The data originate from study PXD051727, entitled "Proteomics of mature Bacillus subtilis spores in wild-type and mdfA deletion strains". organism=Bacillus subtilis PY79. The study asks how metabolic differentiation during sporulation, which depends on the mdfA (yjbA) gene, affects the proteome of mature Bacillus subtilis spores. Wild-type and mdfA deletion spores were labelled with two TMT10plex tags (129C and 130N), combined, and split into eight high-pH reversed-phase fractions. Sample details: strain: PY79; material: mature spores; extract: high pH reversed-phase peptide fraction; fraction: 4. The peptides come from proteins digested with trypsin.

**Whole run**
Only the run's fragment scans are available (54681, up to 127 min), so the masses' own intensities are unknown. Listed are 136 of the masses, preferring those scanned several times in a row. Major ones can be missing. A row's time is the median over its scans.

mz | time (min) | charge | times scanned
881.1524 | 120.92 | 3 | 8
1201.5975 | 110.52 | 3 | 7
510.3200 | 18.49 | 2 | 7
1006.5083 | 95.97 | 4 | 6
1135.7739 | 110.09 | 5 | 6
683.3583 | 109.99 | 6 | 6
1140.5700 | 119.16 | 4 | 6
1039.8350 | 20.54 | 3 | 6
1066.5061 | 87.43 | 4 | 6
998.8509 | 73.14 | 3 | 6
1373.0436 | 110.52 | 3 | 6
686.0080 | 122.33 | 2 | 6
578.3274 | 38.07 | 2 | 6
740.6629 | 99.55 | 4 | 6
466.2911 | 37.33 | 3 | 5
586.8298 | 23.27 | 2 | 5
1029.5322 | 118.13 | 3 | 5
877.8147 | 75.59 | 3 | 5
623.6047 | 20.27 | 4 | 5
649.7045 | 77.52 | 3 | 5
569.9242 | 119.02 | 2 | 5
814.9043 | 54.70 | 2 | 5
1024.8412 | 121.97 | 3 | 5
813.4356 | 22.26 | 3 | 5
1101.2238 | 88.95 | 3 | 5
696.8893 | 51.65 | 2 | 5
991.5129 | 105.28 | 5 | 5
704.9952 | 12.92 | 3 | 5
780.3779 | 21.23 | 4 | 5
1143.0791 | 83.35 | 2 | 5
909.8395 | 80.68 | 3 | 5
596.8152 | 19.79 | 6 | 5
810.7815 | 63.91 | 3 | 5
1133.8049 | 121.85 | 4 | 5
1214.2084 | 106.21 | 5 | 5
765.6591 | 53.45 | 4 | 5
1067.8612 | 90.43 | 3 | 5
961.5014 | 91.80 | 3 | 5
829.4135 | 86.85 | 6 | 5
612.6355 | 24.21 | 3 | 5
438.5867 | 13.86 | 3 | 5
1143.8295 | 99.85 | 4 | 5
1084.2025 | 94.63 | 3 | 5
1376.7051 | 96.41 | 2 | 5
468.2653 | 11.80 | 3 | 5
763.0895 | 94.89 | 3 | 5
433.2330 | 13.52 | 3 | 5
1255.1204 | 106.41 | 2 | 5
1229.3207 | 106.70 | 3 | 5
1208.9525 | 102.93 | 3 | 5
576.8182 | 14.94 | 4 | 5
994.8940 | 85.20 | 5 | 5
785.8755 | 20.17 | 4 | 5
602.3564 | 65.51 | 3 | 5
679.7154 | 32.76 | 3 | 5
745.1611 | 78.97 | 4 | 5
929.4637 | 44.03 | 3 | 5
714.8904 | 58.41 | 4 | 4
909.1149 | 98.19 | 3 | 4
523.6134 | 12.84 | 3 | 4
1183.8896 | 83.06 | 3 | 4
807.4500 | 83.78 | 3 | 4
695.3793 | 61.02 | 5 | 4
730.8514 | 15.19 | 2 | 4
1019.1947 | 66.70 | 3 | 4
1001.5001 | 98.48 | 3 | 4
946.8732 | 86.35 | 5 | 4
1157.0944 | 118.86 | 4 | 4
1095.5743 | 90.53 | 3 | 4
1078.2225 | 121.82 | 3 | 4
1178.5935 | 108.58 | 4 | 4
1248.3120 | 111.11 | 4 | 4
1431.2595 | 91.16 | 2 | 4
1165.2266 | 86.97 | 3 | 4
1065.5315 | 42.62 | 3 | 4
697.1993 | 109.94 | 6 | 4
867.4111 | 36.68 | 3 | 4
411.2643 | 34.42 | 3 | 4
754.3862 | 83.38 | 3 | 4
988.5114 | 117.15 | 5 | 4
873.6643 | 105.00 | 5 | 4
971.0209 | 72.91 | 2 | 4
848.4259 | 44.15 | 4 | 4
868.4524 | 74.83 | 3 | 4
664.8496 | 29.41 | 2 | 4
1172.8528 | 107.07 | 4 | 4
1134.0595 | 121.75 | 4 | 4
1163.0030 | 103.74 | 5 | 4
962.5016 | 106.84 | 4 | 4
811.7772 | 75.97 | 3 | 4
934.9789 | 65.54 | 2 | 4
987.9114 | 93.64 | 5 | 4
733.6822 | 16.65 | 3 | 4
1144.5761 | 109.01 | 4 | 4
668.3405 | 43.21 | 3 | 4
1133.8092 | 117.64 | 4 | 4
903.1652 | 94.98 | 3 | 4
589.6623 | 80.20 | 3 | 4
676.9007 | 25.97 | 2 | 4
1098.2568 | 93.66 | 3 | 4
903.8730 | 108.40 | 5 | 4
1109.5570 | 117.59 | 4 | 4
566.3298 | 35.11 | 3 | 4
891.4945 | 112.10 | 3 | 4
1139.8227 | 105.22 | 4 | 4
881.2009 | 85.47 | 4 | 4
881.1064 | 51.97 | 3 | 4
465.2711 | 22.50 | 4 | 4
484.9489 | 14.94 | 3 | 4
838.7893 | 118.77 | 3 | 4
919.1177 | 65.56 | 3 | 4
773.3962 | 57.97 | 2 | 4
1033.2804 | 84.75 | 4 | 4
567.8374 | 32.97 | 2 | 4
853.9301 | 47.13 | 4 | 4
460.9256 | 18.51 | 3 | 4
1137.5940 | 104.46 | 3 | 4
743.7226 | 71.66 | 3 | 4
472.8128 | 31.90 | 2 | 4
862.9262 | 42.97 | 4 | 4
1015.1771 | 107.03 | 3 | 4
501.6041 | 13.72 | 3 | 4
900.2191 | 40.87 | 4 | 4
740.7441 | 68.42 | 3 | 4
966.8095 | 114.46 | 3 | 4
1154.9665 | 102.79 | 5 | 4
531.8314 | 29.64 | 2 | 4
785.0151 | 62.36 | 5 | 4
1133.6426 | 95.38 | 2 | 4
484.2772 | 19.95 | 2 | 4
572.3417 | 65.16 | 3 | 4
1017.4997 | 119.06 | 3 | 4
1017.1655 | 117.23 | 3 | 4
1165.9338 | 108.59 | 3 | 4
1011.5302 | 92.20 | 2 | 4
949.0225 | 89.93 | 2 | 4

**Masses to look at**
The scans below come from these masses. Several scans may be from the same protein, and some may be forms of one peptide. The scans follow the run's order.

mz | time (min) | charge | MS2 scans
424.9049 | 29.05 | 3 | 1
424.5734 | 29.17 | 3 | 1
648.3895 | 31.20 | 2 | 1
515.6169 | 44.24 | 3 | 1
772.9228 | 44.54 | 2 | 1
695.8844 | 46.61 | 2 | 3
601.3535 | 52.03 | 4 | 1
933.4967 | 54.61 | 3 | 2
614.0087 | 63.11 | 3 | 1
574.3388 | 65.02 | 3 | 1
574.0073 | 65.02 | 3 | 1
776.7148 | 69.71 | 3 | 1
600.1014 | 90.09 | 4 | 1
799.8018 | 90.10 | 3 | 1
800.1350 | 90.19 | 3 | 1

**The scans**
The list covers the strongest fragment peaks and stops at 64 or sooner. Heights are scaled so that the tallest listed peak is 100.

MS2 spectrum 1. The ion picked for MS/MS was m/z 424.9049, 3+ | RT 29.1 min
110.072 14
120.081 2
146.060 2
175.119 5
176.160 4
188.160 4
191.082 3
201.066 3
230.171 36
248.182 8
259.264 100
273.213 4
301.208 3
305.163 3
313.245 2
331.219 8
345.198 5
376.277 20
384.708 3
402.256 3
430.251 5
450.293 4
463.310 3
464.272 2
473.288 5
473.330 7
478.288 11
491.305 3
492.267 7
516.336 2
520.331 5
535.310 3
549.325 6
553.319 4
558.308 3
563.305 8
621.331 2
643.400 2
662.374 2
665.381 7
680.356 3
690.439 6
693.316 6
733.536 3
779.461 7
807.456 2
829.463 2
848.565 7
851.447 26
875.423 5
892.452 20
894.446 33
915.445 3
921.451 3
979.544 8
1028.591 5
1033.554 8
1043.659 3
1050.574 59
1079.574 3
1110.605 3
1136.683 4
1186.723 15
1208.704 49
Call: [+229.1629]-DFAVHQAVR selected as M+1
Probability: 35%
Close rivals: another sequence or form, 65%
Peak assignments:
| m/z | ion |
|---|---|
| 175.119 | y1 +R |
| 473.288 | y4 +QAV |
| 345.198 | b1 +[+229.1629]-D |
| 492.267 | b2 +F |
| 563.305 | b3 +A |
| 662.374 | b4 +V |
| 464.272 | a2 |
| 535.310 | a3 |
| 110.072 | imm H |
| 120.081 | imm F |
| 230.171 | intact tag |

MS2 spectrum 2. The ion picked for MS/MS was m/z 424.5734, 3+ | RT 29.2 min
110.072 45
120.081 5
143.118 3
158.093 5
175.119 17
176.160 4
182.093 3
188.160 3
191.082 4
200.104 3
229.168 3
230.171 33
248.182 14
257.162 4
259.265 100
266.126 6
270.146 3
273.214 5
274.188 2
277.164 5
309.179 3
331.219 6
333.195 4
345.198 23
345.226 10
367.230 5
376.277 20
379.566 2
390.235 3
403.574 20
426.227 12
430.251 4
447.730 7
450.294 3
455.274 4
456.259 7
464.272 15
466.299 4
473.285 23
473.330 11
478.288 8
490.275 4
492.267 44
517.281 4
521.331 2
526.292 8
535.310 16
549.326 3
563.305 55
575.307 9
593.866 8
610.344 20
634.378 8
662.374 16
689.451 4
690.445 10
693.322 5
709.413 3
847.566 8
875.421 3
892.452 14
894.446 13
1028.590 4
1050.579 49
Call: [+229.1629]-DFAVHQAVR
Probability: 99%
Peak assignments:
| m/z | ion |
|---|---|
| 175.119 | y1 +R |
| 274.188 | y2 +V |
| 345.226 | y3 +A |
| 473.285 | y4 +Q |
| 610.344 | y5 +H |
| 709.413 | y6 +V |
| 345.198 | b1 +[+229.1629]-D |
| 492.267 | b2 +F |
| 563.305 | b3 +A |
| 662.374 | b4 +V |
| 158.093 | y1-NH3 |
| 257.162 | y2-NH3 |
| 455.274 | y4-H2O |
| 456.259 | y4-NH3 |
| 464.272 | a2 |
| 535.310 | a3 |
| 634.378 | a4 |
| 200.104 | int(QA) |
| 266.126 | int(HQ) |
| 110.072 | imm H |
| 120.081 | imm F |
| 230.171 | intact tag |

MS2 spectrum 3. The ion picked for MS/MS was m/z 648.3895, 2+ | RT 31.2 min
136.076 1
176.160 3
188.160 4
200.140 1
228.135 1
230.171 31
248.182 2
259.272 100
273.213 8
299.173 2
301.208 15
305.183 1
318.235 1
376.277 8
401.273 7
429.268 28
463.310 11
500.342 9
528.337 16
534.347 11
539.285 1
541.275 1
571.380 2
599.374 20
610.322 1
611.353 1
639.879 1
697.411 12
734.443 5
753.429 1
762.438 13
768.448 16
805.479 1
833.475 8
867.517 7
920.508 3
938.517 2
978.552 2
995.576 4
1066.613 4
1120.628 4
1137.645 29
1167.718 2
Call: [+229.1629]-AQVAYASK[+229.1629]
Probability: 99%
Peak assignments:
| m/z | ion |
|---|---|
| 376.277 | y1 +K[+229.1629] |
| 463.310 | y2 +S |
| 534.347 | y3 +A |
| 697.411 | y4 +Y |
| 768.448 | y5 +A |
| 867.517 | y6 +V |
| 995.576 | y7 +Q |
| 301.208 | b1 +[+229.1629]-A |
| 429.268 | b2 +Q |
| 528.337 | b3 +V |
| 599.374 | b4 +A |
| 762.438 | b5 +Y |
| 833.475 | b6 +A |
| 920.508 | b7 +S |
| 978.552 | y7-NH3 |
| 273.213 | a1 |
| 401.273 | a2 |
| 500.342 | a3 |
| 571.380 | a4 |
| 734.443 | a5 |
| 805.479 | a6 |
| 639.879 | parent-NH3^2 |
| 200.140 | int(QV-CO) |
| 228.135 | int(QV) |
| 299.173 | int(QVA) |
| 136.076 | imm Y |
| 230.171 | intact tag |

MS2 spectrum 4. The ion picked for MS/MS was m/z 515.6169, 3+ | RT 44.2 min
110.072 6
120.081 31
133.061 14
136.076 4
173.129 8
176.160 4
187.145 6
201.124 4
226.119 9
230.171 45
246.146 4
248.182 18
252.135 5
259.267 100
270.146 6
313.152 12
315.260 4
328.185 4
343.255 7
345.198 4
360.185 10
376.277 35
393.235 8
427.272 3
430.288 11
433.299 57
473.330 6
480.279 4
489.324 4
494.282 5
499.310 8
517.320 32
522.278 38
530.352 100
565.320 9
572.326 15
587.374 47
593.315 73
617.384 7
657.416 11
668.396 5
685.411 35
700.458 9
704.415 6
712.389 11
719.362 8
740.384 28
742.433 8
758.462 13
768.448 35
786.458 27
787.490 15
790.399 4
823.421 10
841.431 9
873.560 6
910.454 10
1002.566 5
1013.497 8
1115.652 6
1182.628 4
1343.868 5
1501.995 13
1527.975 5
Call: [+229.1629]-YEAFTSSPGK[+229.1629]
Probability: 99%
Peak assignments:
| m/z | ion |
|---|---|
| 376.277 | y1 +K[+229.1629] |
| 433.299 | y2 +G |
| 530.352 | y3 +P |
| 617.384 | y4 +S |
| 704.415 | y5 +S |
| 393.235 | b1 +[+229.1629]-Y |
| 522.278 | b2 +E |
| 593.315 | b3 +A |
| 740.384 | b4 +F |
| 841.431 | b5 +T |
| 823.421 | b5-H2O |
| 910.454 | b6-H2O |
| 494.282 | a2 |
| 565.320 | a3 |
| 712.389 | a4 |
| 120.081 | imm F |
| 136.076 | imm Y |
| 230.171 | intact tag |

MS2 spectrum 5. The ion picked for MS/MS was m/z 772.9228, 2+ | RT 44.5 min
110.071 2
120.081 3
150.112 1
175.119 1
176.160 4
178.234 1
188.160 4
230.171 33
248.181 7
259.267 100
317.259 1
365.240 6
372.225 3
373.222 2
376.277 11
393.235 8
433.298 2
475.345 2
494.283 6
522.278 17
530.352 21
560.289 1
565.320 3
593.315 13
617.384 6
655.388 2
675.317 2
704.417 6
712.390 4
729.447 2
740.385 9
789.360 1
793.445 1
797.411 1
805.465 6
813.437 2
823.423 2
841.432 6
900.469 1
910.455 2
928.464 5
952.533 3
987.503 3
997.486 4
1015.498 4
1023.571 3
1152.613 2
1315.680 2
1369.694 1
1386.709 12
Same neutral mass as scan 4, at another charge and at about the same time. The peaks in common include that scan's b3, b4, b5, y1, y2, y3, y4 and y5.
Call: [+229.1629]-YEAFTSSPGK[+229.1629]
Probability: 99%
Peak assignments:
| m/z | ion |
|---|---|
| 376.277 | y1 +K[+229.1629] |
| 433.298 | y2 +G |
| 530.352 | y3 +P |
| 617.384 | y4 +S |
| 704.417 | y5 +S |
| 805.465 | y6 +T |
| 952.533 | y7 +F |
| 1023.571 | y8 +A |
| 1152.613 | y9 +E |
| 393.235 | b1 +[+229.1629]-Y |
| 522.278 | b2 +E |
| 593.315 | b3 +A |
| 740.385 | b4 +F |
| 841.432 | b5 +T |
| 928.464 | b6 +S |
| 1015.498 | b7 +S |
| 823.423 | b5-H2O |
| 910.455 | b6-H2O |
| 997.486 | b7-H2O |
| 365.240 | a1 |
| 494.283 | a2 |
| 565.320 | a3 |
| 712.390 | a4 |
| 813.437 | a5 |
| 900.469 | a6 |
| 987.503 | a7 |
| 120.081 | imm F |
| 230.171 | intact tag |

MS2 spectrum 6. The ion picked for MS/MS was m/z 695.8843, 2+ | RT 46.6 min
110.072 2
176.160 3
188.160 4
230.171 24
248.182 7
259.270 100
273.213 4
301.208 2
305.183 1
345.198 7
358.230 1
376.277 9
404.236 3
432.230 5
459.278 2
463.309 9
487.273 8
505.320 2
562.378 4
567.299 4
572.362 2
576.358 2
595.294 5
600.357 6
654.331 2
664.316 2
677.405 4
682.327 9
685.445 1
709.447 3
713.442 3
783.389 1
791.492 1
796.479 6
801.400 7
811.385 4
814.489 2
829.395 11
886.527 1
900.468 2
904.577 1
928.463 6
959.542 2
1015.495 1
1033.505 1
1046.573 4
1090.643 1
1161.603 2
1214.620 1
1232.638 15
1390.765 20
Call: [+229.1629]-DSYSFVSK[+229.1629]
Probability: 99%
Peak assignments:
| m/z | ion |
|---|---|
| 376.277 | y1 +K[+229.1629] |
| 463.309 | y2 +S |
| 562.378 | y3 +V |
| 709.447 | y4 +F |
| 796.479 | y5 +S |
| 959.542 | y6 +Y |
| 1046.573 | y7 +S |
| 345.198 | b1 +[+229.1629]-D |
| 432.230 | b2 +S |
| 595.294 | b3 +Y |
| 682.327 | b4 +S |
| 829.395 | b5 +F |
| 928.463 | b6 +V |
| 1015.495 | b7 +S |
| 664.316 | b4-H2O |
| 811.385 | b5-H2O |
| 404.236 | a2 |
| 567.299 | a3 |
| 654.331 | a4 |
| 801.400 | a5 |
| 900.468 | a6 |
| 1390.765 | parent |
| 230.171 | intact tag |

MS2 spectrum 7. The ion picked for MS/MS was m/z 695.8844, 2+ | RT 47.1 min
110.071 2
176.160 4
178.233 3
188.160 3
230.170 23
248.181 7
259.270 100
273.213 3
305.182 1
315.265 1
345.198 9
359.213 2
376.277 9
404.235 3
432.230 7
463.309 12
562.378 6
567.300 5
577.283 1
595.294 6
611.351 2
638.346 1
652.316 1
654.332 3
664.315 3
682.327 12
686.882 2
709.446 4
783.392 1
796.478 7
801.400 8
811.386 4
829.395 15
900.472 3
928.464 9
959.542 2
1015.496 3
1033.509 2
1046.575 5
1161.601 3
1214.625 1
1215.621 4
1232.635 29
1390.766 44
The same precursor as scan 6 and at about the same time. Shared peaks include that scan's b7, y1, y2, y3, y4, y5, y6 and y7.
Call: [+229.1629]-DSYSFVSK[+229.1629]
Probability: 99%
Peak assignments:
| m/z | ion |
|---|---|
| 376.277 | y1 +K[+229.1629] |
| 463.309 | y2 +S |
| 562.378 | y3 +V |
| 709.446 | y4 +F |
| 796.478 | y5 +S |
| 959.542 | y6 +Y |
| 1046.575 | y7 +S |
| 345.198 | b1 +[+229.1629]-D |
| 432.230 | b2 +S |
| 595.294 | b3 +Y |
| 682.327 | b4 +S |
| 829.395 | b5 +F |
| 928.464 | b6 +V |
| 1015.496 | b7 +S |
| 577.283 | b3-H2O |
| 664.315 | b4-H2O |
| 811.386 | b5-H2O |
| 404.235 | a2 |
| 567.300 | a3 |
| 654.332 | a4 |
| 801.400 | a5 |
| 900.472 | a6 |
| 686.882 | parent-H2O^2 |
| 1390.766 | parent |
| 230.170 | intact tag |

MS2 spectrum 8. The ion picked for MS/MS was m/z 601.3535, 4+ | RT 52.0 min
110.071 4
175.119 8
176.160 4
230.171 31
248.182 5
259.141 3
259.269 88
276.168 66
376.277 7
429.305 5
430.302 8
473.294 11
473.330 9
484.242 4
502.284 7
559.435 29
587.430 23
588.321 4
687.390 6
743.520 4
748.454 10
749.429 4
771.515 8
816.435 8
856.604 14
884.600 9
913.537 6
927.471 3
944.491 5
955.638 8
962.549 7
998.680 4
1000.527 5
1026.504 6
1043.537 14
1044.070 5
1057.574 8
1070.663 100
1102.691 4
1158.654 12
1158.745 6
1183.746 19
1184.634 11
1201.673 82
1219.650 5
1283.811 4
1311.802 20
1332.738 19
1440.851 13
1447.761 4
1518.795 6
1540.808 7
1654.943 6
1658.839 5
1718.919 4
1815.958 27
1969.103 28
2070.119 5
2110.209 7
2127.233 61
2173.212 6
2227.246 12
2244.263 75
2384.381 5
Call: [+229.1629]-K[+229.1629]PSLADIQEVDK[+229.1629]DTR
Probability: 99%
Peak assignments:
| m/z | ion |
|---|---|
| 175.119 | y1 +R |
| 276.168 | y2 +T |
| 748.454 | y4 +K[+229.1629]D |
| 962.549 | y6 +VD |
| 1219.650 | y8 +QE |
| 1332.738 | y9 +I |
| 1447.761 | y10 +D |
| 1518.795 | y11 +A |
| 1718.919 | y13 +SL |
| 1815.958 | y14 +P |
| 587.430 | b1 +[+229.1629]-K[+229.1629] |
| 771.515 | b3 +PS |
| 884.600 | b4 +L |
| 955.638 | b5 +A |
| 1070.663 | b6 +D |
| 1183.746 | b7 +I |
| 1311.802 | b8 +Q |
| 1440.851 | b9 +E |
| 1654.943 | b11 +VD |
| 2127.233 | b13 +K[+229.1629]D |
| 259.141 | y2-NH3 |
| 2110.209 | b13-NH3 |
| 559.435 | a1 |
| 743.520 | a3 |
| 856.604 | a4 |
| 1283.811 | a8 |
| 473.294 | int(DK[+229.1629]) |
| 484.242 | int(PSLAD) |
| 588.321 | int(DK[+229.1629]D) |
| 687.390 | int(VDK[+229.1629]D) |
| 230.171 | intact tag |

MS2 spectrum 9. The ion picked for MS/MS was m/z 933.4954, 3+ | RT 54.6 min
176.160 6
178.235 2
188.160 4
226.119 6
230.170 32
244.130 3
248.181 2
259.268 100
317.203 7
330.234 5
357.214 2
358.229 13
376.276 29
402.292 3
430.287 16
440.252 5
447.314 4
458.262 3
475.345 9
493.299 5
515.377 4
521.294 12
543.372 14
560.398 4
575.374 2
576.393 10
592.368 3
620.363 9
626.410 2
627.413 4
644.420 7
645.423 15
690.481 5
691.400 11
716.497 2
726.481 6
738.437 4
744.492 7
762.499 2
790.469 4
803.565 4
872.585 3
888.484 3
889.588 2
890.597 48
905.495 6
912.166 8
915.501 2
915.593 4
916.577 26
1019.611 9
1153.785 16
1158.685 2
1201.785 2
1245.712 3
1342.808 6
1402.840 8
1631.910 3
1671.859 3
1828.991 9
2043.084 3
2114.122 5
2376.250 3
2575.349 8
Call: [+229.1629]-QYVAVDGGM[+15.9949]NDNIRPALYQAK[+229.1629] selected as M+1
Probability: 98%
Peak assignments:
| m/z | ion |
|---|---|
| 376.276 | y1 +K[+229.1629] |
| 447.314 | y2 +A |
| 575.374 | y3 +Q |
| 738.437 | y4 +Y |
| 1019.611 | y7 +PAL |
| 1402.840 | y10 +NIR |
| 1631.910 | y12 +ND |
| 358.229 | b1 +[+229.1629]-Q |
| 521.294 | b2 +Y |
| 620.363 | b3 +V |
| 691.400 | b4 +A |
| 790.469 | b5 +V |
| 905.495 | b6 +D |
| 430.287 | y2-NH3 |
| 1158.685 | y8-NH3 |
| 1828.991 | y15-CH4SO |
| 2043.084 | y17-CH4SO |
| 2114.122 | y18-CH4SO |
| 2376.250 | y20-CH4SO |
| 330.234 | a1 |
| 493.299 | a2 |
| 592.368 | a3 |
| 230.170 | intact tag |

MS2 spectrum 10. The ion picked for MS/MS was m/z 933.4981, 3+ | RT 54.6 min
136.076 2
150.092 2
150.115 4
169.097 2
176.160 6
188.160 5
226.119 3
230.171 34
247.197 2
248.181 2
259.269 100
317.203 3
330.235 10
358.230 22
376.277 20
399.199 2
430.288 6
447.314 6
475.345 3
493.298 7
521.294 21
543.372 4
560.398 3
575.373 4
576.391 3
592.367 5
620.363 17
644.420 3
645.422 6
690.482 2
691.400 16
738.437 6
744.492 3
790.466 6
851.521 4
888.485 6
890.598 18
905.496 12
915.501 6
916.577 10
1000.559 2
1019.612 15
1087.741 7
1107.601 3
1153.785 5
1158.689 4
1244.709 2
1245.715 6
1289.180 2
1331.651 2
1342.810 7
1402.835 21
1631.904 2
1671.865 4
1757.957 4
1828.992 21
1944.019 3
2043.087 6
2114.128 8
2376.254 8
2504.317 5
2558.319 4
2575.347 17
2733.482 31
Call: [+229.1629]-QYVAVDGGM[+15.9949]NDNIRPALYQAK[+229.1629] selected as M+1
Probability: 99%
Peak assignments:
| m/z | ion |
|---|---|
| 376.277 | y1 +K[+229.1629] |
| 447.314 | y2 +A |
| 575.373 | y3 +Q |
| 738.437 | y4 +Y |
| 851.521 | y5 +L |
| 1019.612 | y7 +PA |
| 1402.835 | y10 +NIR |
| 1631.904 | y12 +ND |
| 358.230 | b1 +[+229.1629]-Q |
| 521.294 | b2 +Y |
| 620.363 | b3 +V |
| 691.400 | b4 +A |
| 790.466 | b5 +V |
| 905.496 | b6 +D |
| 430.288 | y2-NH3 |
| 1158.689 | y8-NH3 |
| 1828.992 | y15-CH4SO |
| 1944.019 | y16-CH4SO |
| 2043.087 | y17-CH4SO |
| 2114.128 | y18-CH4SO |
| 2376.254 | y20-CH4SO |
| 1331.651 | b11-CH4SO |
| 330.235 | a1 |
| 493.298 | a2 |
| 592.367 | a3 |
| 136.076 | imm Y |
| 230.171 | intact tag |

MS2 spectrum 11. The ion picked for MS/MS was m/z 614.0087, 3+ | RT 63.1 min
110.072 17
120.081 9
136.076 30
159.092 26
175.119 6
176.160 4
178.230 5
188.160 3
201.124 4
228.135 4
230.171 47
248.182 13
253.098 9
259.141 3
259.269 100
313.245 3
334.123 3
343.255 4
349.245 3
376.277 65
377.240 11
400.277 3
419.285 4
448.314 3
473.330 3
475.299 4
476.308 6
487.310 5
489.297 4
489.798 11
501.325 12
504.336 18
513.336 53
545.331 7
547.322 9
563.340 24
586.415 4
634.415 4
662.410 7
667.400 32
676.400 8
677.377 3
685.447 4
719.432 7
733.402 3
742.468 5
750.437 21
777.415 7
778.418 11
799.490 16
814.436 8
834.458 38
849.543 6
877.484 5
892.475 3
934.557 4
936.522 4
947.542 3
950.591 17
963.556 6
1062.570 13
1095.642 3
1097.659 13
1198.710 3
Call: [+229.1629]-FVSVGDLDTYHK[+229.1629] selected as M+1
Probability: 99%
Peak assignments:
| m/z | ion |
|---|---|
| 376.277 | y1 +K[+229.1629] |
| 513.336 | y2 +H |
| 676.400 | y3 +Y |
| 892.475 | y5 +DT |
| 377.240 | b1 +[+229.1629]-F |
| 476.308 | b2 +V |
| 563.340 | b3 +S |
| 662.410 | b4 +V |
| 719.432 | b5 +G |
| 834.458 | b6 +D |
| 947.542 | b7 +L |
| 1062.570 | b8 +D |
| 545.331 | b3-H2O |
| 349.245 | a1 |
| 448.314 | a2 |
| 634.415 | a4 |
| 110.072 | imm H |
| 120.081 | imm F |
| 136.076 | imm Y |
| 230.171 | intact tag |

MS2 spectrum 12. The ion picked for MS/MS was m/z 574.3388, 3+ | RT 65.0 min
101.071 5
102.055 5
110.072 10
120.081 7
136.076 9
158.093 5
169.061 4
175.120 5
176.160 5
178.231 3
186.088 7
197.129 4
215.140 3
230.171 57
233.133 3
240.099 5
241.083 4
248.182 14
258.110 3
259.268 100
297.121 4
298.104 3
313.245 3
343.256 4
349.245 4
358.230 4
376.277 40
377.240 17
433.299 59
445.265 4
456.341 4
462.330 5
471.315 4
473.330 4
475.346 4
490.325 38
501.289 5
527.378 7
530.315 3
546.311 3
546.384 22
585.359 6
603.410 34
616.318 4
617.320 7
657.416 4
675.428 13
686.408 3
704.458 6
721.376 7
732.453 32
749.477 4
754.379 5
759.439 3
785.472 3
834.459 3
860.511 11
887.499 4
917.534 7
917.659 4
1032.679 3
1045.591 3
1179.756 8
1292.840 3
Call: [+229.1629]-FIIEQGQEIGK[+229.1629] selected as M+1
Probability: 99%
Peak assignments:
| m/z | ion |
|---|---|
| 376.277 | y1 +K[+229.1629] |
| 433.299 | y2 +G |
| 546.384 | y3 +I |
| 675.428 | y4 +E |
| 377.240 | b1 +[+229.1629]-F |
| 490.325 | b2 +I |
| 603.410 | b3 +I |
| 732.453 | b4 +E |
| 860.511 | b5 +Q |
| 917.534 | b6 +G |
| 1045.591 | b7 +Q |
| 657.416 | y4-H2O |
| 785.472 | y5-H2O |
| 349.245 | a1 |
| 462.330 | a2 |
| 704.458 | a4 |
| 158.093 | int(QG-CO) |
| 186.088 | int(QG) |
| 240.099 | int(EQ-H2O) |
| 258.110 | int(EQ) |
| 101.071 | imm Q |
| 102.055 | imm E |
| 120.081 | imm F |
| 230.171 | intact tag |

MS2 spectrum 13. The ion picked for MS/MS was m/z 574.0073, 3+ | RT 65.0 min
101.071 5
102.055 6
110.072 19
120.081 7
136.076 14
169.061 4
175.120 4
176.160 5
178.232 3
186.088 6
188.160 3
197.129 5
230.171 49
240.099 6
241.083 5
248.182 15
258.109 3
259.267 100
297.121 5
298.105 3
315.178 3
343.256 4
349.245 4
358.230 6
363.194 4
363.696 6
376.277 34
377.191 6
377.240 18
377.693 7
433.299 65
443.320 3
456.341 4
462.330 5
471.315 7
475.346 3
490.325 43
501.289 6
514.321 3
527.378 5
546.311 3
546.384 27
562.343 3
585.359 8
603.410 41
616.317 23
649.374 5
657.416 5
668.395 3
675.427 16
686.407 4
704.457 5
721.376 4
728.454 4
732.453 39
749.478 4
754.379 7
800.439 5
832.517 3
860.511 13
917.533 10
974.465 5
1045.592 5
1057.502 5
Call: [+229.1629]-FIIEQGQEIGK[+229.1629]
Probability: 99%
Peak assignments:
| m/z | ion |
|---|---|
| 376.277 | y1 +K[+229.1629] |
| 433.299 | y2 +G |
| 546.384 | y3 +I |
| 675.427 | y4 +E |
| 377.240 | b1 +[+229.1629]-F |
| 490.325 | b2 +I |
| 603.410 | b3 +I |
| 732.453 | b4 +E |
| 860.511 | b5 +Q |
| 917.533 | b6 +G |
| 1045.592 | b7 +Q |
| 657.416 | y4-H2O |
| 349.245 | a1 |
| 462.330 | a2 |
| 704.457 | a4 |
| 832.517 | a5 |
| 186.088 | int(QG) |
| 240.099 | int(EQ-H2O) |
| 258.109 | int(EQ) |
| 101.071 | imm Q |
| 102.055 | imm E |
| 120.081 | imm F |
| 230.171 | intact tag |

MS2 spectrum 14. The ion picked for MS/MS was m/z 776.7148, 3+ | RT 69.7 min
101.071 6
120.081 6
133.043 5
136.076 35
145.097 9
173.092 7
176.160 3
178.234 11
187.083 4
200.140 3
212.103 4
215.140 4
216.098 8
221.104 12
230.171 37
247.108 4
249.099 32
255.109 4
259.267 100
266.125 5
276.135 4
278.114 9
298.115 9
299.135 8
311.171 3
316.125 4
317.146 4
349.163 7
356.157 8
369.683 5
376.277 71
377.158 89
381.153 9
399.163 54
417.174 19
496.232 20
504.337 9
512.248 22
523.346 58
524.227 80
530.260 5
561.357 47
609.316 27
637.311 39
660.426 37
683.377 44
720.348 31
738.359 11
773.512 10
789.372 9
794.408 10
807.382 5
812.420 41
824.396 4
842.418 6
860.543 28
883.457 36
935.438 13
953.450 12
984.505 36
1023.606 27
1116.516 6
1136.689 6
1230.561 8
Call: unknown

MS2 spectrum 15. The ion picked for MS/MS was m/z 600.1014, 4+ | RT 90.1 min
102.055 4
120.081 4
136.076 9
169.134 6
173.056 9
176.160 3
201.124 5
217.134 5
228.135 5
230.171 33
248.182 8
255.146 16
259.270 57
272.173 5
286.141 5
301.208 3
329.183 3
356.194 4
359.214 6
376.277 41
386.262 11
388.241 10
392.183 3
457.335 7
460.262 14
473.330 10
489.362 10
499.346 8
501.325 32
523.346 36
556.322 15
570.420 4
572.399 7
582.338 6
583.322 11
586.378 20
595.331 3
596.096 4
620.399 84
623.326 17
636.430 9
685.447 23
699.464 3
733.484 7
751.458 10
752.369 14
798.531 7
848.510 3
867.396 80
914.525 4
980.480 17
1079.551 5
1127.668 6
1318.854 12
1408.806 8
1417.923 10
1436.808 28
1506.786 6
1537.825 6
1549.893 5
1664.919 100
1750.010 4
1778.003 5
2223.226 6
Call: [+229.1629]-ETYEDIVK[+229.1629]LDLPFK[+229.1629]
Probability: 99%
Peak assignments:
| m/z | ion |
|---|---|
| 376.277 | y1 +K[+229.1629] |
| 523.346 | y2 +F |
| 620.399 | y3 +P |
| 733.484 | y4 +L |
| 848.510 | y5 +D |
| 1318.854 | y7 +K[+229.1629]L |
| 1417.923 | y8 +V |
| 359.214 | b1 +[+229.1629]-E |
| 460.262 | b2 +T |
| 623.326 | b3 +Y |
| 752.369 | b4 +E |
| 867.396 | b5 +D |
| 980.480 | b6 +I |
| 1079.551 | b7 +V |
| 1436.808 | b8 +K[+229.1629] |
| 1549.893 | b9 +L |
| 1664.919 | b10 +D |
| 1778.003 | b11 +L |
| 595.331 | a3 |
| 1408.806 | a8 |
| 1750.010 | a11 |
| 457.335 | int(VK[+229.1629]) |
| 570.420 | int(IVK[+229.1629]) |
| 586.378 | int(K[+229.1629]LD) |
| 685.447 | int(DIVK[+229.1629]) |
| 699.464 | int(K[+229.1629]LDL) |
| 102.055 | imm E |
| 120.081 | imm F |
| 136.076 | imm Y |
| 230.171 | intact tag |

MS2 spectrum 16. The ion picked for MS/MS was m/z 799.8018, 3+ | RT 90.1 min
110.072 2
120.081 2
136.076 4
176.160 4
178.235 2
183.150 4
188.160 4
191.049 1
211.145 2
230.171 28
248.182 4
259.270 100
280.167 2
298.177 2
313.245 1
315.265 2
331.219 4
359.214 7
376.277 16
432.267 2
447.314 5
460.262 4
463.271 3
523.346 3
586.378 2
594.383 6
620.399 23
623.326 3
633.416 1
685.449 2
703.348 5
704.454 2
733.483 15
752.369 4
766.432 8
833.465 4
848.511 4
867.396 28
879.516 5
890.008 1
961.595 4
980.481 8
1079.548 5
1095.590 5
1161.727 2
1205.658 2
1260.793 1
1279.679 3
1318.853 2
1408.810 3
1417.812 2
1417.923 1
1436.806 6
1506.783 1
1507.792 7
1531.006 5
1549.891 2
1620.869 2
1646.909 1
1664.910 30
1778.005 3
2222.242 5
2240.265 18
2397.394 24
Same neutral mass as scan 15, at another charge and at about the same time. Shared peaks include scan 15's b11, y1, y2, y3, y4, y5, y7 and y8.
Call: [+229.1629]-ETYEDIVK[+229.1629]LDLPFK[+229.1629]
Probability: 99%
Peak assignments:
| m/z | ion |
|---|---|
| 376.277 | y1 +K[+229.1629] |
| 523.346 | y2 +F |
| 620.399 | y3 +P |
| 733.483 | y4 +L |
| 848.511 | y5 +D |
| 961.595 | y6 +L |
| 1318.853 | y7 +K[+229.1629] |
| 1417.923 | y8 +V |
| 1531.006 | y9 +I |
| 359.214 | b1 +[+229.1629]-E |
| 460.262 | b2 +T |
| 623.326 | b3 +Y |
| 752.369 | b4 +E |
| 867.396 | b5 +D |
| 980.481 | b6 +I |
| 1079.548 | b7 +V |
| 1436.806 | b8 +K[+229.1629] |
| 1549.891 | b9 +L |
| 1664.910 | b10 +D |
| 1778.005 | b11 +L |
| 1646.909 | b10-H2O |
| 331.219 | a1 |
| 432.267 | a2 |
| 1408.810 | a8 |
| 2397.394 | parent |
| 183.150 | int(LP-CO) |
| 211.145 | int(LP) |
| 586.378 | int(K[+229.1629]LD) |
| 685.449 | int(DIVK[+229.1629]) |
| 120.081 | imm F |
| 136.076 | imm Y |
| 230.171 | intact tag |

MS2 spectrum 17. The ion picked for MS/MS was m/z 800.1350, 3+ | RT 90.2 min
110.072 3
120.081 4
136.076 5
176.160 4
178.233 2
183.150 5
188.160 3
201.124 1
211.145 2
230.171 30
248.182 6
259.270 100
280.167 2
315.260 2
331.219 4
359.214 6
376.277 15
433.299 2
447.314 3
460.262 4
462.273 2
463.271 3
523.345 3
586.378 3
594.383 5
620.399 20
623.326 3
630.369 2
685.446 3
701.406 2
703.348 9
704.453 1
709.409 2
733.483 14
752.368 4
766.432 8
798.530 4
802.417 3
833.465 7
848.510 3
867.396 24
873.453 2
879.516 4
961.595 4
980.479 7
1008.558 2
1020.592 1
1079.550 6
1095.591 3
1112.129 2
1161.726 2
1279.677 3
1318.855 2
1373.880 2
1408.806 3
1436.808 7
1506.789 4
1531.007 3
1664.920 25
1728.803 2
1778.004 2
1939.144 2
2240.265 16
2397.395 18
Call: [+229.1629]-ETYEDIVK[+229.1629]LDLPFK[+229.1629] selected as M+1
Probability: 99%
Peak assignments:
| m/z | ion |
|---|---|
| 376.277 | y1 +K[+229.1629] |
| 523.345 | y2 +F |
| 620.399 | y3 +P |
| 733.483 | y4 +L |
| 848.510 | y5 +D |
| 961.595 | y6 +L |
| 1318.855 | y7 +K[+229.1629] |
| 1531.007 | y9 +IV |
| 359.214 | b1 +[+229.1629]-E |
| 460.262 | b2 +T |
| 623.326 | b3 +Y |
| 752.368 | b4 +E |
| 867.396 | b5 +D |
| 980.479 | b6 +I |
| 1079.550 | b7 +V |
| 1436.808 | b8 +K[+229.1629] |
| 1664.920 | b10 +LD |
| 1778.004 | b11 +L |
| 331.219 | a1 |
| 1408.806 | a8 |
| 2397.395 | parent |
| 586.378 | int(K[+229.1629]LD) |
| 685.446 | int(DIVK[+229.1629]) |
| 120.081 | imm F |
| 136.076 | imm Y |
| 230.171 | intact tag |

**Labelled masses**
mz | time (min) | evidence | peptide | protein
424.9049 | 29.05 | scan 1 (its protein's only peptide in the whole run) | [+229.1629]-DFAVHQAVR selected as M+1 (only a guess) | yesU, if the peptide is right (rests on one peptide)
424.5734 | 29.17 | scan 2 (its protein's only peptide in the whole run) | [+229.1629]-DFAVHQAVR | yesU (rests on one peptide)
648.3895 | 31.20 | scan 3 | [+229.1629]-AQVAYASK[+229.1629] | lysA
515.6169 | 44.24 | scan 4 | [+229.1629]-YEAFTSSPGK[+229.1629] | yfhB
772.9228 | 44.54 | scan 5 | [+229.1629]-YEAFTSSPGK[+229.1629] | yfhB
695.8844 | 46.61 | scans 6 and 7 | [+229.1629]-DSYSFVSK[+229.1629] | lysA
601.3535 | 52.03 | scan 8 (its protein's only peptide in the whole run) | [+229.1629]-K[+229.1629]PSLADIQEVDK[+229.1629]DTR | dxr (rests on one peptide)
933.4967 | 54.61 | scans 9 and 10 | [+229.1629]-QYVAVDGGM[+15.9949]NDNIRPALYQAK[+229.1629] selected as M+1 | lysA
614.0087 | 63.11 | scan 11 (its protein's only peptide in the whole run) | [+229.1629]-FVSVGDLDTYHK[+229.1629] selected as M+1 | dxr (rests on one peptide)
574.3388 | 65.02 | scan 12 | [+229.1629]-FIIEQGQEIGK[+229.1629] selected as M+1 | yfhB
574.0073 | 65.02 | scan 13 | [+229.1629]-FIIEQGQEIGK[+229.1629] | yfhB
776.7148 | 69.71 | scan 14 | no label | -
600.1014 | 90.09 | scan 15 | [+229.1629]-ETYEDIVK[+229.1629]LDLPFK[+229.1629] | lysA
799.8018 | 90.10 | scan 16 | [+229.1629]-ETYEDIVK[+229.1629]LDLPFK[+229.1629] | lysA
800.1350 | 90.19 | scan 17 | [+229.1629]-ETYEDIVK[+229.1629]LDLPFK[+229.1629] selected as M+1 | lysA

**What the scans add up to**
- Scans 3, 6, 7, 9, 10, 15, 16 and 17: 4 peptides of Diaminopimelate decarboxylase (lysA, P23630). These scans cover residues 59-66, 234-241, 317-337 and 421-434 of its 439 residues.
- Scans 4, 5, 12 and 13: 2 peptides of Uncharacterized isomerase YfhB (yfhB, O31570). These scans cover residues 9-18 and 250-260 of its 293 residues.
- Scans 8 and 11: 2 peptides of 1-deoxy-D-xylulose 5-phosphate reductoisomerase (dxr, O31753). These scans cover residues 53-64 and 361-375 of its 383 residues.